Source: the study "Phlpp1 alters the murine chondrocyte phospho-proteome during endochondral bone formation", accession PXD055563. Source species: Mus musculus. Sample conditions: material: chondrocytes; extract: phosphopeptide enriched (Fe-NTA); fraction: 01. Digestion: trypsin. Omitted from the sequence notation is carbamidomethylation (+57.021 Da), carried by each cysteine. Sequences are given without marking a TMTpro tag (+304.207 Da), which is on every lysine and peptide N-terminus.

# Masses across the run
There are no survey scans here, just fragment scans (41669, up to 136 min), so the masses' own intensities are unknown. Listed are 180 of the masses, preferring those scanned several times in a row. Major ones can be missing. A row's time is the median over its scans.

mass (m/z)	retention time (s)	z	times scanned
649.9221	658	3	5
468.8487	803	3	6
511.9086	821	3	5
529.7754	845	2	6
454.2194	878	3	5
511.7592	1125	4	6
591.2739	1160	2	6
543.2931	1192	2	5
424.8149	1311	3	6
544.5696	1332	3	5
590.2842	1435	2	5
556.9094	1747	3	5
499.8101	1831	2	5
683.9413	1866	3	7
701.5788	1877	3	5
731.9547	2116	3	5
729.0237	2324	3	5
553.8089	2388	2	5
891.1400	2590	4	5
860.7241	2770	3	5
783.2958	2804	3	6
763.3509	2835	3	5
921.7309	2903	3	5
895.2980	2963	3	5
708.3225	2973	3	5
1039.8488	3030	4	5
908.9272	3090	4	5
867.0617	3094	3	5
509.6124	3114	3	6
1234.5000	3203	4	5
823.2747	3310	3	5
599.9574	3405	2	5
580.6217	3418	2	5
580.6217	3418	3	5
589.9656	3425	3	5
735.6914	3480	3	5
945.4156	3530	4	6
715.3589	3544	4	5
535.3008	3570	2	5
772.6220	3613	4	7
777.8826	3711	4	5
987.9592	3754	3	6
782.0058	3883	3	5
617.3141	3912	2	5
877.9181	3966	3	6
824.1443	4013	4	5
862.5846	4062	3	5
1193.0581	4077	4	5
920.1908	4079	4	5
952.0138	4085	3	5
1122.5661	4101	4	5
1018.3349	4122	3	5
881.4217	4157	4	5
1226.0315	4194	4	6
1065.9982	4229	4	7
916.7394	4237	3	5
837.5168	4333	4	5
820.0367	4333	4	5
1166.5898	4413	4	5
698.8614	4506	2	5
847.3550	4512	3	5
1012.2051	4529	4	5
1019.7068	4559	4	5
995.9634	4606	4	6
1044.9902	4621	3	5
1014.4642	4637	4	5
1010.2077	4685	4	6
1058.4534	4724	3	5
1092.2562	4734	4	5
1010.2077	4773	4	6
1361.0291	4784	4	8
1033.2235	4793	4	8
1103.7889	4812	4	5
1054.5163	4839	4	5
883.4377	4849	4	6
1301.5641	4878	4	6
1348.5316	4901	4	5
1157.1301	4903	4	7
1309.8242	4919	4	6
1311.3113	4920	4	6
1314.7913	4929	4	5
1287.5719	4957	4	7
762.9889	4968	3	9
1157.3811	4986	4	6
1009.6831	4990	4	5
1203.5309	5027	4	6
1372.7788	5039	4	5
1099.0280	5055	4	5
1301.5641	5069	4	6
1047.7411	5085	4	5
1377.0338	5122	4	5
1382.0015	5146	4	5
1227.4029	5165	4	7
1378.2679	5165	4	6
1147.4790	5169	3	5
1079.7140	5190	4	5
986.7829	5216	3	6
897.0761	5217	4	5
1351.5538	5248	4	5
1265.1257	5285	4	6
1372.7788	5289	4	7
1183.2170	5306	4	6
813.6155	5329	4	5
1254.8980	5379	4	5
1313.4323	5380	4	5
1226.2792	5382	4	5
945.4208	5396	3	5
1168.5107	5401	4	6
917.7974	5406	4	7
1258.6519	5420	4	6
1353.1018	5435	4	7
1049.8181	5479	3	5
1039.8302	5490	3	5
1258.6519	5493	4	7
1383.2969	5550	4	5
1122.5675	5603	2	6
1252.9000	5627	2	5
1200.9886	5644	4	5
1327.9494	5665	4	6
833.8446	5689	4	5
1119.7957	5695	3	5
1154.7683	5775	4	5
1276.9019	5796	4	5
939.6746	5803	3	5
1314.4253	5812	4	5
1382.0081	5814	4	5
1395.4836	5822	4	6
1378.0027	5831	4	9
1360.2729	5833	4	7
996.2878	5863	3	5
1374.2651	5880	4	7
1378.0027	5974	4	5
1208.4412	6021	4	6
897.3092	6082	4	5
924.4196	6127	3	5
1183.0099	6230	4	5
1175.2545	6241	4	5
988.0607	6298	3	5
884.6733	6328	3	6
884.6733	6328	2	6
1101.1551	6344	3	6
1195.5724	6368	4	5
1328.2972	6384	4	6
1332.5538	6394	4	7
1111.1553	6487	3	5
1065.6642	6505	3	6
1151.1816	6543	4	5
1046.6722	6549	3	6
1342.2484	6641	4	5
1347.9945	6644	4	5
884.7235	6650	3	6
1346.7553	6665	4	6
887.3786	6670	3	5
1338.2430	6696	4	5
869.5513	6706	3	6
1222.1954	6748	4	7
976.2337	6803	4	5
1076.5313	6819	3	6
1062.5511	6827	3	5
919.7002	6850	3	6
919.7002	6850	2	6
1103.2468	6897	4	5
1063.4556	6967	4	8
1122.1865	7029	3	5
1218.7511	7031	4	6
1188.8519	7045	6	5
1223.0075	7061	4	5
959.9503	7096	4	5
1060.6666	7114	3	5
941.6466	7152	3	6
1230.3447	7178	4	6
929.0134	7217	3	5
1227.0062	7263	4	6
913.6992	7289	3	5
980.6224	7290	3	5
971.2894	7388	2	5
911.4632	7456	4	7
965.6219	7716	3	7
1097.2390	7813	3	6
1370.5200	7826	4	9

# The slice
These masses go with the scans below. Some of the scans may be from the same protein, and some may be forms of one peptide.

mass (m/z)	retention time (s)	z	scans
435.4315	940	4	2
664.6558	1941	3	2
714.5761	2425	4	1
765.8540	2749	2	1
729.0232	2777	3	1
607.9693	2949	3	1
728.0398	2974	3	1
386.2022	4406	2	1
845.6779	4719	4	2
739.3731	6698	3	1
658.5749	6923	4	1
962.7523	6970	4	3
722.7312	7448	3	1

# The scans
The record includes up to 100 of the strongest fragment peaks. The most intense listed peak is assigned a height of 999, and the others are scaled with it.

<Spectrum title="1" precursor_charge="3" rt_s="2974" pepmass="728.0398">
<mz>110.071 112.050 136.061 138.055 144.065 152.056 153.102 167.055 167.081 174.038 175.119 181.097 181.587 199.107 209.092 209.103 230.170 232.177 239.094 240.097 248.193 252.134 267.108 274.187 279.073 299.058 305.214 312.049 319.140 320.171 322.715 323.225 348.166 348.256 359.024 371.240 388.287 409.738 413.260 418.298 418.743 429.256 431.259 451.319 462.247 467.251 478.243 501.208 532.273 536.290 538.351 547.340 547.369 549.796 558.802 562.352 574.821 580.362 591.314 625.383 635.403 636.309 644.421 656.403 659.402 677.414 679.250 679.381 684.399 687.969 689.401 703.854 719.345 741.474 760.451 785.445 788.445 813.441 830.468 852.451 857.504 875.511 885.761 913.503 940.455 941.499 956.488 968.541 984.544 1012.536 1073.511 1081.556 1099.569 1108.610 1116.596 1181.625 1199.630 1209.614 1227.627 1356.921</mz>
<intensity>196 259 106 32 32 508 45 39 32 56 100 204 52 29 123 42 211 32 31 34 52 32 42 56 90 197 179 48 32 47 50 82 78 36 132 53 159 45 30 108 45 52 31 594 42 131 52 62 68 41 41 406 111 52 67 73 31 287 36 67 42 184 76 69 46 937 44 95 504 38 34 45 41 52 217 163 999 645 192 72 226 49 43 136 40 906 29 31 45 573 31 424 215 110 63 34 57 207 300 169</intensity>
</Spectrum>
Best hit: LEHEQASQPT[+79.9663]PEK
ID confidence: 0.99
What each peak is: y1 at 451.319; y2 at 580.362; y3 at 677.414; y5++ at 478.243; b1 at 418.298; b2 at 547.340; b3 at 684.399; b4 at 813.441; b5 at 941.499; b6 at 1012.536; b7 at 1099.569; b8 at 1227.627; y2-H2O at 562.352; y3-H2O at 659.402; y4-H3PO4 at 760.451; y5-H3PO4 at 857.504; y5-H3PO4++ at 429.256; b5-H2O++ at 462.247; b7-H2O at 1081.556; b8-H2O at 1209.614; a3 at 656.403; a4 at 785.445; a5 at 913.503; a6 at 984.544; a8 at 1199.630; EH internal at 267.108; PT[+79.9663] internal at 279.073; immonium H at 110.071; intact tag at 305.214

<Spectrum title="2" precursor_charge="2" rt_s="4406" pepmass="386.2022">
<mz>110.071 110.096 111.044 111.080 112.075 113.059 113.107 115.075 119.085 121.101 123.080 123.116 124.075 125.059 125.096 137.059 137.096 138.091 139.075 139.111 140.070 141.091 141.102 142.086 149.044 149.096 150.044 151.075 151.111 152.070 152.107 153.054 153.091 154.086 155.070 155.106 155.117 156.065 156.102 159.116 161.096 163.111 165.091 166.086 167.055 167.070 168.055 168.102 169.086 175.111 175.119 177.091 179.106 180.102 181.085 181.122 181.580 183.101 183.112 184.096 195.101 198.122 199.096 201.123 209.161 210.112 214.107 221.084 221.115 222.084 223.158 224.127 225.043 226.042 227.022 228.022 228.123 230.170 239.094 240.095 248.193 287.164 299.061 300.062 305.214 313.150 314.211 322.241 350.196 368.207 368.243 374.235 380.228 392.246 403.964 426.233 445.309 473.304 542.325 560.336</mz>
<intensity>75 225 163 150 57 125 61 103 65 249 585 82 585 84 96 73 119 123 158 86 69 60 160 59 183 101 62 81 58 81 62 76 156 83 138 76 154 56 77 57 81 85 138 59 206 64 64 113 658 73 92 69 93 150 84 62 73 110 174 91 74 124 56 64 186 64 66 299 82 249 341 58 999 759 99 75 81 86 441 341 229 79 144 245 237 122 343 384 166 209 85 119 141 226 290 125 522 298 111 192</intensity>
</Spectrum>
Best hit: unidentified

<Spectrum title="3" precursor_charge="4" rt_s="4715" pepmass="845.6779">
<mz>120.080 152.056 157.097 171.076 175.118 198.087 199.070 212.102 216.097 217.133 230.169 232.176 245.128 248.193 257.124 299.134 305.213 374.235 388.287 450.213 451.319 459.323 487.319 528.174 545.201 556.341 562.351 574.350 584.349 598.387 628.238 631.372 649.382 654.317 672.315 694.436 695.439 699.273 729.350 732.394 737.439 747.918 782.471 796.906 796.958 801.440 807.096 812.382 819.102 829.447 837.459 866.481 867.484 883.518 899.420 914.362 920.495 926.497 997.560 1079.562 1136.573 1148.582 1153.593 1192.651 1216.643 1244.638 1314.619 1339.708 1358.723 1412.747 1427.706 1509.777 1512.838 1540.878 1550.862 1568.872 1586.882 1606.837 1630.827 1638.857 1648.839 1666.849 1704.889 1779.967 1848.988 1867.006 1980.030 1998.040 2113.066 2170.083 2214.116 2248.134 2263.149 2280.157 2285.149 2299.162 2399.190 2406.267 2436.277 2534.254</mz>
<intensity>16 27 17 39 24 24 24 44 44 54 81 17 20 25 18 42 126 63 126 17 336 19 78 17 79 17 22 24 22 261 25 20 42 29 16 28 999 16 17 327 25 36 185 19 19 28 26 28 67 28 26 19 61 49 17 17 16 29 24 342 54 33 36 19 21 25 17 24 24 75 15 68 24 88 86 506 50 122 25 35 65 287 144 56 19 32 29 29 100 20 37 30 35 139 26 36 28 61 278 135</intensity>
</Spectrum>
Best hit: S[+79.9663]ISGTSTSEKPNSMDTANTSPFK
ID confidence: 0.98
What each peak is: y1 at 451.319; y2 at 598.387; y3 at 695.439; y4 at 782.471; y5 at 883.518; y6 at 997.560; b4 at 729.350; b10 at 1666.849; b2-H3PO4 at 487.319; b3-H3PO4 at 574.350; b3-H2O at 654.317; b4-H3PO4 at 631.372; b5-H2O at 812.382; b6-H2O at 899.420; b7-H3PO4 at 920.495; b9-H3PO4 at 1136.573; b10-H3PO4 at 1568.872; b10-H2O at 1648.839; b12-H3PO4 at 1779.967; b13-H3PO4 at 1867.006; b14-H3PO4 at 1998.040; b15-H3PO4 at 2113.066; b16-H3PO4 at 2214.116; b17-H3PO4 at 2285.149; b18-H3PO4 at 2399.190; a10 at 1638.857; NT-H2O internal at 198.087; PN internal at 212.102; NT internal at 216.097; PF-CO internal at 217.133; PF internal at 245.128; PNS internal at 299.134; PNSMD internal at 545.201; EK internal at 562.351; SEK internal at 649.382; immonium F at 120.080; intact tag at 305.213

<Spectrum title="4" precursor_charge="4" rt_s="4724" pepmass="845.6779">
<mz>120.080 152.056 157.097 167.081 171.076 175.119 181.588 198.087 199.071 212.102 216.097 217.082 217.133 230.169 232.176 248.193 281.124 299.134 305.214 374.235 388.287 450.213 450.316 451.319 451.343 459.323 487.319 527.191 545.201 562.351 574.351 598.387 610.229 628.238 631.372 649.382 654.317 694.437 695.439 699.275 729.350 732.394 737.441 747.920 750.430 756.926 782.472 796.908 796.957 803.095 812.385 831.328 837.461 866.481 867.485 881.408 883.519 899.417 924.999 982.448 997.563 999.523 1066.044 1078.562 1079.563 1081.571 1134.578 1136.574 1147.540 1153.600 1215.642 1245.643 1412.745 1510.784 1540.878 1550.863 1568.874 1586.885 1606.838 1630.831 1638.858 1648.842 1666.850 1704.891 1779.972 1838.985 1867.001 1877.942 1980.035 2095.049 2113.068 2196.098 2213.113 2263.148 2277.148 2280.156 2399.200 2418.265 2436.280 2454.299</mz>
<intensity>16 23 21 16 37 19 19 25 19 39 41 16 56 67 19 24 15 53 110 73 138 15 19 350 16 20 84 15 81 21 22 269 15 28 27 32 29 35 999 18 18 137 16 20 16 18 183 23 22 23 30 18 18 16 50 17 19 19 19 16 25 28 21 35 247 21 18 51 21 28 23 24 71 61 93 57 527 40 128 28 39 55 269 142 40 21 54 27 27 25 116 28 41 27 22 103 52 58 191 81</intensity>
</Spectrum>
Same precursor as scan 3 and at about the same time. Shared peaks include that scan's b4, b10, y1, y2, y3, y4, y5 and y6.
Best hit: S[+79.9663]ISGTSTSEKPNSMDTANTSPFK
ID confidence: 0.90
What each peak is: y1 at 451.319; y2 at 598.387; y3 at 695.439; y4 at 782.472; y5 at 883.519; y6 at 997.563; b4 at 729.350; b10 at 1666.850; b12 at 1877.942; b2-H3PO4 at 487.319; b3-H3PO4 at 574.351; b3-H2O at 654.317; b4-H3PO4 at 631.372; b5-H2O at 812.385; b6-H2O at 899.417; b9-H3PO4 at 1136.574; b10-H3PO4 at 1568.874; b10-H2O at 1648.842; b12-H3PO4 at 1779.972; b13-H3PO4 at 1867.001; b14-H3PO4++ at 999.523; b15-H3PO4 at 2113.068; b16-H2O++ at 1147.540; b18-H3PO4 at 2399.200; a10 at 1638.858; NT-H2O internal at 198.087; SE-H2O internal at 199.071; PN internal at 212.102; NT internal at 216.097; SE internal at 217.082; PNS-H2O internal at 281.124; PNS internal at 299.134; PNSMD internal at 545.201; EK internal at 562.351; SEK internal at 649.382; TSEK internal at 750.430; immonium F at 120.080; intact tag at 305.214

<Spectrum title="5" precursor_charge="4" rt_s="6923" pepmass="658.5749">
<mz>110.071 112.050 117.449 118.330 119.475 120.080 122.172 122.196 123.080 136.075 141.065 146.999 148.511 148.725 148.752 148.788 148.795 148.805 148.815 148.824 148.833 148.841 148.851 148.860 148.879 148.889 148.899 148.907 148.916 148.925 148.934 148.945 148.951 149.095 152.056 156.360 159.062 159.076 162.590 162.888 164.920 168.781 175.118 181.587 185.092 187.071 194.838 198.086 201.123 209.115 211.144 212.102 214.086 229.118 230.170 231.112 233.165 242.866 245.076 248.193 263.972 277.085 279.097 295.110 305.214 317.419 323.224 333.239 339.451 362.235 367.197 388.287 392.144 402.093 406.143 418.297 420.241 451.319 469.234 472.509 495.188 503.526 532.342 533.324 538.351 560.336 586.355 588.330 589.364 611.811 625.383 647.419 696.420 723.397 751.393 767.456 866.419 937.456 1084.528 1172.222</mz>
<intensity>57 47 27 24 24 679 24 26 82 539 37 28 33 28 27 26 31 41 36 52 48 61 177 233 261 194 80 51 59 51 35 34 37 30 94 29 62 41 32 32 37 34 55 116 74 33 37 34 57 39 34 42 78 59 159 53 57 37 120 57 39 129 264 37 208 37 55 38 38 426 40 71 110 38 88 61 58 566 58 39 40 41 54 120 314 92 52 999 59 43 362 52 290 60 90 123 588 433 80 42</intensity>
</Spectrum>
Best hit: GPEYDAFLDEFM[+15.9949]EAASSK
ID confidence: 0.99
What each peak is: y1 at 451.319; y2 at 538.351; y3 at 625.383; y4 at 696.420; y5 at 767.456; b1 at 362.235; b3 at 588.330; b4 at 751.393; b5 at 866.419; b6 at 937.456; b7 at 1084.528; a3 at 560.336; a4 at 723.397; AS-H2O internal at 141.065; AS internal at 159.076; DA internal at 187.071; LD-CO internal at 201.123; LD internal at 229.118; DE internal at 245.076; M[+15.9949]E internal at 277.085; YD internal at 279.097; FM[+15.9949] internal at 295.110; DEF internal at 392.144; FM[+15.9949]EA internal at 495.188; immonium F at 120.080; immonium Y at 136.075; intact tag at 305.214

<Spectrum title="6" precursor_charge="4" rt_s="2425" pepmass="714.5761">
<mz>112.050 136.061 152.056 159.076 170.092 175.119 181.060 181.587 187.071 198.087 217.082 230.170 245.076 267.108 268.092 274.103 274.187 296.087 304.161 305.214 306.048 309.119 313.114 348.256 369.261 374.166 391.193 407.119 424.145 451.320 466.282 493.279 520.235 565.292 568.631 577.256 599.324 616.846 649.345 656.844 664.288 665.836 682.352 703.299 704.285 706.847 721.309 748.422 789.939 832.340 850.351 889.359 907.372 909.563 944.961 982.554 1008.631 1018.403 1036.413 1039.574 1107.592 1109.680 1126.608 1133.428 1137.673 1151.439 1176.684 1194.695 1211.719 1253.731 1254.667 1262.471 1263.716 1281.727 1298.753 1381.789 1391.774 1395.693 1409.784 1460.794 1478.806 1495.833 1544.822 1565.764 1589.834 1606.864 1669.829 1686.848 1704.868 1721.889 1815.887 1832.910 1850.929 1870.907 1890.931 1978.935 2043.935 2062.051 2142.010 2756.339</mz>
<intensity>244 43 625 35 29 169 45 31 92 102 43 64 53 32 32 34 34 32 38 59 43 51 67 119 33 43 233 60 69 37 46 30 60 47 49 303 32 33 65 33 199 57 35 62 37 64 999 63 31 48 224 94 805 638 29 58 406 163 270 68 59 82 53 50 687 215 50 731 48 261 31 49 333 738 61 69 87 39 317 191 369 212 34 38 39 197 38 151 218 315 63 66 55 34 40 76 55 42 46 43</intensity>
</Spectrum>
Best hit: KGDVEGSQS[+79.9663]QDEGEGSGESER
ID confidence: 0.99
What each peak is: y1 at 175.119; y2 at 304.161; y3 at 391.193; y4 at 520.235; y5 at 577.256; y6 at 664.288; y7 at 721.309; y8 at 850.351; y9 at 907.372; y10 at 1036.413; y11 at 1151.439; b1++ at 369.261; b3 at 909.563; b4 at 1008.631; b5 at 1137.673; b6 at 1194.695; b7 at 1281.727; b8 at 1409.784; y3-NH3 at 374.166; y7-H2O at 703.299; y7-NH3 at 704.285; y8-H2O at 832.340; y9-H2O at 889.359; y10-H2O at 1018.403; y11-H2O at 1133.428; y12-NH3 at 1262.471; b6-H2O at 1176.684; b7-H2O at 1263.716; b8-H2O at 1391.774; b9-H3PO4 at 1478.806; b10-H3PO4 at 1606.864; b11-H3PO4 at 1721.889; b12-H3PO4 at 1850.929; a5 at 1109.680; a7 at 1253.731; a8 at 1381.789; EG-CO internal at 159.076; EG internal at 187.071; ES internal at 217.082; DE internal at 245.076; EGS internal at 274.103; intact tag at 305.214

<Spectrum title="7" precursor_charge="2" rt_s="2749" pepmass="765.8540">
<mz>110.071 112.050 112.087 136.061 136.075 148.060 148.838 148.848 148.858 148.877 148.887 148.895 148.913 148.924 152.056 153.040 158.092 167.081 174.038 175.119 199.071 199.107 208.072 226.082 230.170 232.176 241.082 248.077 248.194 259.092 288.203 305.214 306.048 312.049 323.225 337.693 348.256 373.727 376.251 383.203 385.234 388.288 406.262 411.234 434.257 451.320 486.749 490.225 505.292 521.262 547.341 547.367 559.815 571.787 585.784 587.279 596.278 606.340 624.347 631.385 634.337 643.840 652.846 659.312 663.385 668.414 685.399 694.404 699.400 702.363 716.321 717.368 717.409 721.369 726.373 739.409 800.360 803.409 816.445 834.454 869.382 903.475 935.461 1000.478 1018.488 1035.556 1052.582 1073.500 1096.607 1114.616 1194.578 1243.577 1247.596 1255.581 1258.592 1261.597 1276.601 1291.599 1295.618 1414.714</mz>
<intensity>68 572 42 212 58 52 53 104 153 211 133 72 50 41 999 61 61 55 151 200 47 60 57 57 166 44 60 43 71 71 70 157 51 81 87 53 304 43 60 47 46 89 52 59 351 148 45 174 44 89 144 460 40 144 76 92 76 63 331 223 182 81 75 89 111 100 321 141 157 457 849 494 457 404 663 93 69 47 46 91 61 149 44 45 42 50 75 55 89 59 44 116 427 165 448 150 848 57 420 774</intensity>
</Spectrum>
Best hit: ELST[+79.9663]PERGEE
ID confidence: 0.55
Not ruled out: ELS[+79.9663]TPERGEE 0.30
Same sequence; the site is what is uncertain.
What each peak is for the leading candidate: y1 at 148.060; y4 at 490.225; y6 at 716.321; b1 at 434.257; b2 at 547.341; y2-H2O at 259.092; b4-H3PO4 at 717.409; a1 at 406.262; immonium R-NH3 at 112.087; intact tag at 305.214

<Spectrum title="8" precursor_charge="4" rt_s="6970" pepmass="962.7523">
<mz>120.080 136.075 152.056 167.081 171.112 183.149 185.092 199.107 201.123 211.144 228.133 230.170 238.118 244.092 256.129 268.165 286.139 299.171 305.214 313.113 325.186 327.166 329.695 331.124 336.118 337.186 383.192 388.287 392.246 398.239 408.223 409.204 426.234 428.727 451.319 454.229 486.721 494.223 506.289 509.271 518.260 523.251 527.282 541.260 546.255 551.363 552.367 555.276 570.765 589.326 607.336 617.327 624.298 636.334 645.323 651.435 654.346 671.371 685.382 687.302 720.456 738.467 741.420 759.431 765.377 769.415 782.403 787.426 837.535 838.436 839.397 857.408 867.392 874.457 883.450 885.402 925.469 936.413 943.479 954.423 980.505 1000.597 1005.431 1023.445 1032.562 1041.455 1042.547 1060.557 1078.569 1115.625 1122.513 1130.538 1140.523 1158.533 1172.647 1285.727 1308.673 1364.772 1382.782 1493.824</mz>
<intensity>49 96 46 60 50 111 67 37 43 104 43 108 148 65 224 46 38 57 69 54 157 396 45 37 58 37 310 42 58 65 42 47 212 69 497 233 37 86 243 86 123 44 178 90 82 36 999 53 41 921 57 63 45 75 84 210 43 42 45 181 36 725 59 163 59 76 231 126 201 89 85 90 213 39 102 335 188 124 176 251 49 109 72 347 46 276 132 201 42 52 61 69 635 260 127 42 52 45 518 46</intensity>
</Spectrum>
Best hit: SNT[+79.9663]PTSSVPSAAVTPLNESLQPLGDYVSVTK
ID confidence: 0.99
What each peak is: y1 at 451.319; y2 at 552.367; y3 at 651.435; y4 at 738.467; y5 at 837.535; y6 at 1000.597; y7 at 1115.625; y8 at 1172.647; y9 at 1285.727; y10 at 1382.782; b1 at 392.246; b2 at 506.289; b3 at 687.302; b5 at 885.402; b8 at 1158.533; y4-H2O at 720.456; y10-H2O at 1364.772; y11-NH3 at 1493.824; b3-H3PO4 at 589.326; b5-H3PO4 at 787.426; b5-H2O at 867.392; b6-H3PO4 at 874.457; b6-H2O at 954.423; b7-H2O at 1041.455; b8-H3PO4 at 1060.557; b8-H2O at 1140.523; a5 at 857.408; a8 at 1130.538; PS-H2O internal at 167.081; AV internal at 171.112; PL-CO internal at 183.149; PS internal at 185.092; PT internal at 199.107; VT internal at 201.123; PL internal at 211.144; LN internal at 228.133; PSA-H2O internal at 238.118; NE internal at 244.092; PSA internal at 256.129; PLG internal at 268.165; PTS internal at 286.139; NES-H2O internal at 313.113; PLN internal at 325.186; PSAA internal at 327.166; NES internal at 331.124; GDY internal at 336.118; PLGD internal at 383.192; TPLN internal at 426.234; PLNE internal at 454.229; PSAAVT internal at 527.282; PLNES internal at 541.260; PLGDY internal at 546.255; PLGDYV internal at 645.323; PLNESL internal at 654.346; immonium Y at 136.075; intact tag at 305.214

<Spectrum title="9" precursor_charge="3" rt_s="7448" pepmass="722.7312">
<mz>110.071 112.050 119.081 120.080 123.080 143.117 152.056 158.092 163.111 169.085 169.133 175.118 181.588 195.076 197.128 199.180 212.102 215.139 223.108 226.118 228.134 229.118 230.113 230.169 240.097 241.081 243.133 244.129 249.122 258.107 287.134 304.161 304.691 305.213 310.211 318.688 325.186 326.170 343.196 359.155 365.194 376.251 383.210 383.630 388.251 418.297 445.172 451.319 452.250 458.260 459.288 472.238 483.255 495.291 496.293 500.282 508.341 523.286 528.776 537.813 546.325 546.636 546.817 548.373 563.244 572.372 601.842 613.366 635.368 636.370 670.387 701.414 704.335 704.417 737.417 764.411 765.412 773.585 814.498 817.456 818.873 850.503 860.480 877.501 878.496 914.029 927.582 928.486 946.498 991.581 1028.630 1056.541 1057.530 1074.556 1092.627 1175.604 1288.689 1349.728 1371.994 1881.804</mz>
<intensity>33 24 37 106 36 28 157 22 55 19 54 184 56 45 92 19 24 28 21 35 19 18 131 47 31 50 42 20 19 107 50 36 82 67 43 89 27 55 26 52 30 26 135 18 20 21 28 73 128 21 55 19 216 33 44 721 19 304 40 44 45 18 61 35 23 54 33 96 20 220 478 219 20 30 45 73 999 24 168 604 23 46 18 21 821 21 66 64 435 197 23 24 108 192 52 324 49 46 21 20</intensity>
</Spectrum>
Best hit: M[+15.9949]ALELLTQEFGIPVER
ID confidence: 0.99
What each peak is: y1 at 175.118; y2 at 304.161; y4 at 500.282; y5 at 613.366; y6 at 670.387; y7 at 817.456; y8 at 946.498; y9 at 1074.556; y10 at 1175.604; y11 at 1288.689; b1 at 452.250; b2 at 523.286; b3 at 636.370; b4 at 765.412; b5 at 878.496; b6 at 991.581; b7 at 1092.627; b9 at 1349.728; y1-NH3 at 158.092; y2-NH3 at 287.134; y4-NH3 at 483.255; y8-H2O at 928.486; y9-H2O at 1056.541; y9-NH3 at 1057.530; y9-H2O++ at 528.776; b2-CH4SO at 459.288; b3-CH4SO at 572.372; b4-CH4SO at 701.414; b5-CH4SO at 814.498; b5-H2O at 860.480; b6-CH4SO at 927.582; b7-CH4SO at 1028.630; a2 at 495.291; a4 at 737.417; a5 at 850.503; PV-CO internal at 169.133; PV internal at 197.128; TQ-H2O internal at 212.102; LT internal at 215.139; VE internal at 229.118; TQ internal at 230.113; QE-H2O internal at 240.097; LE internal at 243.133; QE internal at 258.107; IPV internal at 310.211; LTQ-H2O internal at 325.186; PVE internal at 326.170; LTQ internal at 343.196; TQE internal at 359.155; LTQE internal at 472.238; immonium F at 120.080; intact tag at 305.213

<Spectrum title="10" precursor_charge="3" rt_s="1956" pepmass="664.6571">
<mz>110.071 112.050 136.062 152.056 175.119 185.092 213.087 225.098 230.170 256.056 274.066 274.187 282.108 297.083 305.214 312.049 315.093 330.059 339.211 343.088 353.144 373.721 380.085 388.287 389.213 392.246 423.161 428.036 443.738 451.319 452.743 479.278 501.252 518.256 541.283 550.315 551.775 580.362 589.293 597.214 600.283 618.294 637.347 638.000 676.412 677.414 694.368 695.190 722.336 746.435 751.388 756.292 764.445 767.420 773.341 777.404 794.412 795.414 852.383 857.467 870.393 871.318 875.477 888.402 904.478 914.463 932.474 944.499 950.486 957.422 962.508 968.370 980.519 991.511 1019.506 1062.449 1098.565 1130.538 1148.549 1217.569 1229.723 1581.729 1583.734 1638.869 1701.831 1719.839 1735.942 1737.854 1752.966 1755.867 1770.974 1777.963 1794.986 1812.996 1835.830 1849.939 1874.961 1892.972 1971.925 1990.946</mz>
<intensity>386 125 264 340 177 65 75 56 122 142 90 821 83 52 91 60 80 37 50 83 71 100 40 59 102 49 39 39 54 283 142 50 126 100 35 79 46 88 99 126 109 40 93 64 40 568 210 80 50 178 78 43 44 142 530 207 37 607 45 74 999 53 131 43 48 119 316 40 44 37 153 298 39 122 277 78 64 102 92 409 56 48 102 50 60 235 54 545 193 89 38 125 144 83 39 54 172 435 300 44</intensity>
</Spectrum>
Best hit: SSASGTHSES[+79.9663]PEK
ID confidence: 0.99
What each peak is: y1 at 451.319; y2 at 580.362; y3 at 677.414; y3++ at 339.211; b1 at 392.246; b2 at 479.278; b3 at 550.315; b4 at 637.347; b5 at 694.368; b6 at 795.414; b7 at 932.474; b8 at 1019.506; b9 at 1148.549; y4-H3PO4 at 746.435; y4-H3PO4++ at 373.721; y5-H3PO4 at 875.477; y6-H3PO4 at 962.508; b6-H2O at 777.404; b7-H2O at 914.463; b8-H2O++ at 501.252; b9-H2O at 1130.538; b10-H3PO4 at 1217.569; b12-H3PO4++ at 722.336; a6 at 767.420; a7 at 904.478; a8 at 991.511; immonium H at 110.071; intact tag at 305.214

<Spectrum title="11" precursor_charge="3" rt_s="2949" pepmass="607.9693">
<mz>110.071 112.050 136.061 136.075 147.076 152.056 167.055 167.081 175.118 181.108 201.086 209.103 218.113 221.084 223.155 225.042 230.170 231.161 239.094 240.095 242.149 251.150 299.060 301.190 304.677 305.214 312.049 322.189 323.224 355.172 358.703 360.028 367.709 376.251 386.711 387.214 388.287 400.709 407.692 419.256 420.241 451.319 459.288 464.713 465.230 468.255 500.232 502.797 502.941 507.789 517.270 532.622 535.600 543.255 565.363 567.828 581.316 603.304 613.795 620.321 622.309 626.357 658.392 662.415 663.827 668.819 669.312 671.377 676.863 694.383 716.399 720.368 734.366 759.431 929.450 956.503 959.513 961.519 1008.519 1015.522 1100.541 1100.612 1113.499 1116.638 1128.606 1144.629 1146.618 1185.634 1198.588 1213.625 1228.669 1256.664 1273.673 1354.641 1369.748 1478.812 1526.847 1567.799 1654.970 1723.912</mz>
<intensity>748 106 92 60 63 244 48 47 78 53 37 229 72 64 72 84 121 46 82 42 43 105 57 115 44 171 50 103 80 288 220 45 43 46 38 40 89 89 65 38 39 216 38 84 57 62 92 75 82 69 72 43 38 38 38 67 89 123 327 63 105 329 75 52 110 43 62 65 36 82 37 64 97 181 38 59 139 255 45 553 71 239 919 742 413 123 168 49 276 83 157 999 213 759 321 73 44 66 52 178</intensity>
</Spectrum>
Best hit: RAS[+79.9663]DGGANIQLHAQ
ID confidence: 0.99
What each peak is: y1 at 147.076; y2 at 218.113; y3 at 355.172; y4 at 468.255; y10 at 1008.519; b1++ at 231.161; b4++ at 407.692; b6++ at 464.713; b7++ at 500.232; b8 at 1113.499; b9++ at 613.795; b10 at 1354.641; b11++ at 734.366; y2-NH3 at 201.086; b3-H3PO4++ at 301.190; b4-H3PO4 at 716.399; b4-H3PO4++ at 358.703; b5-H3PO4++ at 387.214; b8-H3PO4 at 1015.522; b9-H3PO4 at 1128.606; b10-H3PO4 at 1256.664; b10-H2O++ at 668.819; b10-NH3++ at 669.312; b11-H3PO4 at 1369.748; HA-CO internal at 181.108; HA internal at 209.103; LH-CO internal at 223.155; IQ internal at 242.149; LH internal at 251.150; LHA internal at 322.189; immonium H at 110.071; intact tag at 305.214

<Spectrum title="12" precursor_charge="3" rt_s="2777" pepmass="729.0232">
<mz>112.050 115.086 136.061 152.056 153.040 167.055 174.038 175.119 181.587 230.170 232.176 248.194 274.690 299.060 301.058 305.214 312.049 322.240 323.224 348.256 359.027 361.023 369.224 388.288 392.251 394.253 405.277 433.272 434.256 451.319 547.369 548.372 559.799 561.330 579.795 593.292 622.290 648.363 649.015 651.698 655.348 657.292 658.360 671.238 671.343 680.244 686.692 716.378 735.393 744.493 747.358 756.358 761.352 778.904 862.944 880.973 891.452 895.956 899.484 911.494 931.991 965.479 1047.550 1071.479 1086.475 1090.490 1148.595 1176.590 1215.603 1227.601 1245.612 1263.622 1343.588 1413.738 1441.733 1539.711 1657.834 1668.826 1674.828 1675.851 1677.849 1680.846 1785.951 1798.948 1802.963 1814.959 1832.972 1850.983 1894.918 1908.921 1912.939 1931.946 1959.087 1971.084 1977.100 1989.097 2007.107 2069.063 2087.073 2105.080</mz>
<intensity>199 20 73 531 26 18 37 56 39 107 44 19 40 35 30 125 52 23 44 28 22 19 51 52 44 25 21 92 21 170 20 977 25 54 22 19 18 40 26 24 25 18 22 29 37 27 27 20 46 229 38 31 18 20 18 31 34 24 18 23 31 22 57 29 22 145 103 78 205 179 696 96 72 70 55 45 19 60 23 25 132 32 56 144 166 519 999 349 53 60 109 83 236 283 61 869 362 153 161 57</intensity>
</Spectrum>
Best hit: QQSSS[+79.9663]SRES[+79.9663]PVPK
ID confidence: 0.55
Not ruled out: QQSSSS[+79.9663]RES[+79.9663]PVPK 0.40
Same sequence; the site is what is uncertain.
What each peak is for the leading candidate: y1 at 451.319; y2 at 548.372; y2++ at 274.690; y4 at 744.493; y5 at 911.494; b1 at 433.272; b2 at 561.330; b3 at 648.363; b4 at 735.393; b6-H3PO4 at 891.452; b7-H3PO4 at 1047.550; b8-H3PO4 at 1176.590; b9-H3PO4 at 1343.588; b11-H3PO4 at 1539.711; a1 at 405.277; intact tag at 305.214

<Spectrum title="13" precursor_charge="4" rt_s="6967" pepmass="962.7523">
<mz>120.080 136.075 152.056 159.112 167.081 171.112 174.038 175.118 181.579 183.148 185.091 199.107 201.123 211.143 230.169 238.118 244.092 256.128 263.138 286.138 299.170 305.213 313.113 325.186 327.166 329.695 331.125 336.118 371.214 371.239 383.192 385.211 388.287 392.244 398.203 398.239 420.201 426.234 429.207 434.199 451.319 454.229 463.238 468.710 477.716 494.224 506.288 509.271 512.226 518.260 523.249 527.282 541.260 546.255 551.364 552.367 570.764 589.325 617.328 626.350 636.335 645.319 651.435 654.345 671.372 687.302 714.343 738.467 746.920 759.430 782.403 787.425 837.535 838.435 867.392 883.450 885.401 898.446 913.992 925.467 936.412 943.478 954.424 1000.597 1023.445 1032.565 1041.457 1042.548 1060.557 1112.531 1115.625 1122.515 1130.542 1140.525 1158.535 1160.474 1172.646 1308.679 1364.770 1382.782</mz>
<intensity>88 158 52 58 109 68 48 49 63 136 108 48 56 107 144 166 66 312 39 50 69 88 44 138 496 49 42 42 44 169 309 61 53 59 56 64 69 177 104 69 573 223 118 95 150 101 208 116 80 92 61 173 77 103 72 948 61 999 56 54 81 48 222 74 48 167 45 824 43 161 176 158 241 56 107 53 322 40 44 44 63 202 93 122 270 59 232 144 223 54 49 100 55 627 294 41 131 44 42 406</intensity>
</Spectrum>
The same precursor as scan 8 and at about the same time. Shared peaks include scan 8's y2, y3, y4, y5, y6, y7, y8 and y10.
Best hit: SNT[+79.9663]PTSSVPSAAVTPLNESLQPLGDYVSVTK
ID confidence: 0.90
What each peak is: y1 at 451.319; y2 at 552.367; y3 at 651.435; y4 at 738.467; y5 at 837.535; y6 at 1000.597; y7 at 1115.625; y8 at 1172.646; y10 at 1382.782; b1 at 392.244; b2 at 506.288; b3 at 687.302; b5 at 885.401; b8 at 1158.535; y10-H2O at 1364.770; y11-H2O++ at 746.920; b3-H3PO4 at 589.325; b5-H3PO4 at 787.425; b5-H2O at 867.392; b6-H2O at 954.424; b7-H2O at 1041.457; b8-H3PO4 at 1060.557; b8-H2O at 1140.525; a8 at 1130.542; PS-H2O internal at 167.081; AV internal at 171.112; PL-CO internal at 183.148; PS internal at 185.091; PT internal at 199.107; VT internal at 201.123; PL internal at 211.143; PSA-H2O internal at 238.118; NE internal at 244.092; PSA internal at 256.128; YV internal at 263.138; PTS internal at 286.138; NES-H2O internal at 313.113; PLN internal at 325.186; PSAA internal at 327.166; NES internal at 331.125; GDY internal at 336.118; PLGD internal at 383.192; TPLN internal at 426.234; PLNE internal at 454.229; PSAAVT internal at 527.282; PLNES internal at 541.260; PLGDY internal at 546.255; PLGDYV internal at 645.319; PLNESL internal at 654.345; immonium Y at 136.075; intact tag at 305.213

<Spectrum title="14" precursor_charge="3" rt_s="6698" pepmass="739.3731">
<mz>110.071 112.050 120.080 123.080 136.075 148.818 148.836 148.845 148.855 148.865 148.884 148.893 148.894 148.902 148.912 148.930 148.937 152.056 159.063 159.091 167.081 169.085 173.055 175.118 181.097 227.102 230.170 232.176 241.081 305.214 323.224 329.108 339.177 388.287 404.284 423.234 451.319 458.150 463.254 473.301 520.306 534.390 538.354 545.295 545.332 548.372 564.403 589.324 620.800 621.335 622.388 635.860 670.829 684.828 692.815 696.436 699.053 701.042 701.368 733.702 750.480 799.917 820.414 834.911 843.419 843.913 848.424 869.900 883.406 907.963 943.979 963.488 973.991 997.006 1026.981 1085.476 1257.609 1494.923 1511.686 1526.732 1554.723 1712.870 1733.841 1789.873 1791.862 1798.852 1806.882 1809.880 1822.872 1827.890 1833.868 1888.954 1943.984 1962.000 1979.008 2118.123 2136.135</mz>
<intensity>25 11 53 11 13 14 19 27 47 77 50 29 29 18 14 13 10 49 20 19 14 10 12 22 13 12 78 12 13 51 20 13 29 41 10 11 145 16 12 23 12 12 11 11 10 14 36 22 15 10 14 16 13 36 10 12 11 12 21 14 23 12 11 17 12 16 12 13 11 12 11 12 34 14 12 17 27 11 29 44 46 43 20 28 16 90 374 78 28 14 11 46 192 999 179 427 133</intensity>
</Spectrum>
Best hit: no peptide assigned

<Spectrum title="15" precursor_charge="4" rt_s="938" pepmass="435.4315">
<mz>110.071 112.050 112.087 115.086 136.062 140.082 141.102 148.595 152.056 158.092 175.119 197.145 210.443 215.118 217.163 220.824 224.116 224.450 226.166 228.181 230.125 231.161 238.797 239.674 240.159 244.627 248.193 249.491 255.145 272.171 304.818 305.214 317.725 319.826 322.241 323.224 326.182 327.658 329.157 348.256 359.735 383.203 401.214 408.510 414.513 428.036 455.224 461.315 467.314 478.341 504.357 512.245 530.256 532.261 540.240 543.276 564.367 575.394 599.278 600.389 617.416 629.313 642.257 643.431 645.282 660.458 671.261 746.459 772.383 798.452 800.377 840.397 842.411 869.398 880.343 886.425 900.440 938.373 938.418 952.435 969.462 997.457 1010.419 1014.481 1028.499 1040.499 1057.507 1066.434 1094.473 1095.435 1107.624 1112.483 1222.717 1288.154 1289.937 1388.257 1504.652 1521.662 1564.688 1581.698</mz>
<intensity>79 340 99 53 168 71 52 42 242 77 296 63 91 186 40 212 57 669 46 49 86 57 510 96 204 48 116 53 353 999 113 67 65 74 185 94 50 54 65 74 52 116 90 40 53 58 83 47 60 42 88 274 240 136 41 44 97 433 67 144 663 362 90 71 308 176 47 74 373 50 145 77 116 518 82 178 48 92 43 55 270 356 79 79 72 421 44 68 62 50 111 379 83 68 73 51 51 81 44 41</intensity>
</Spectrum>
Best hit: unknown

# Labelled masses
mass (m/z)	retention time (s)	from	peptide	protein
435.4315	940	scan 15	no label	-
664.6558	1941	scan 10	SSASGTHSES[+79.9663]PEK	Sde2
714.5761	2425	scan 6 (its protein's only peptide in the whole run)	KGDVEGSQS[+79.9663]QDEGEGSGESER	Smc3 (rests on one peptide)
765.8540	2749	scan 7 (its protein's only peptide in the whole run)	ELST[+79.9663]PERGEE (site uncertain)	Tex264 (rests on one peptide)
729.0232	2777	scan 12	QQSSS[+79.9663]SRES[+79.9663]PVPK (site uncertain)	Rasal2
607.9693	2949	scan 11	RAS[+79.9663]DGGANIQLHAQ	Sik3
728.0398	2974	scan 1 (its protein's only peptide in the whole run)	LEHEQASQPT[+79.9663]PEK	Dtnb (rests on one peptide)
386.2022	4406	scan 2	no label	-
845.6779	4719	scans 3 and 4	S[+79.9663]ISGTSTSEKPNSMDTANTSPFK	Rasal2
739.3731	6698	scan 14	no label	-
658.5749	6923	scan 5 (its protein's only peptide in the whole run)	GPEYDAFLDEFM[+15.9949]EAASSK	Me1 (rests on one peptide)
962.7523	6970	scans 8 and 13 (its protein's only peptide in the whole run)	SNT[+79.9663]PTSSVPSAAVTPLNESLQPLGDYVSVTK	Mapk8ip3 (rests on one peptide)
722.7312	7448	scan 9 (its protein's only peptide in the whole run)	M[+15.9949]ALELLTQEFGIPVER	Aars1 (rests on one peptide)

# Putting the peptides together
- Scans 3, 4 and 12: 2 peptides of RAS protein activator like 2 (Rasal2, E9PW37). These scans cover residues 163-185 and 1067-1079 of its 1286 residues.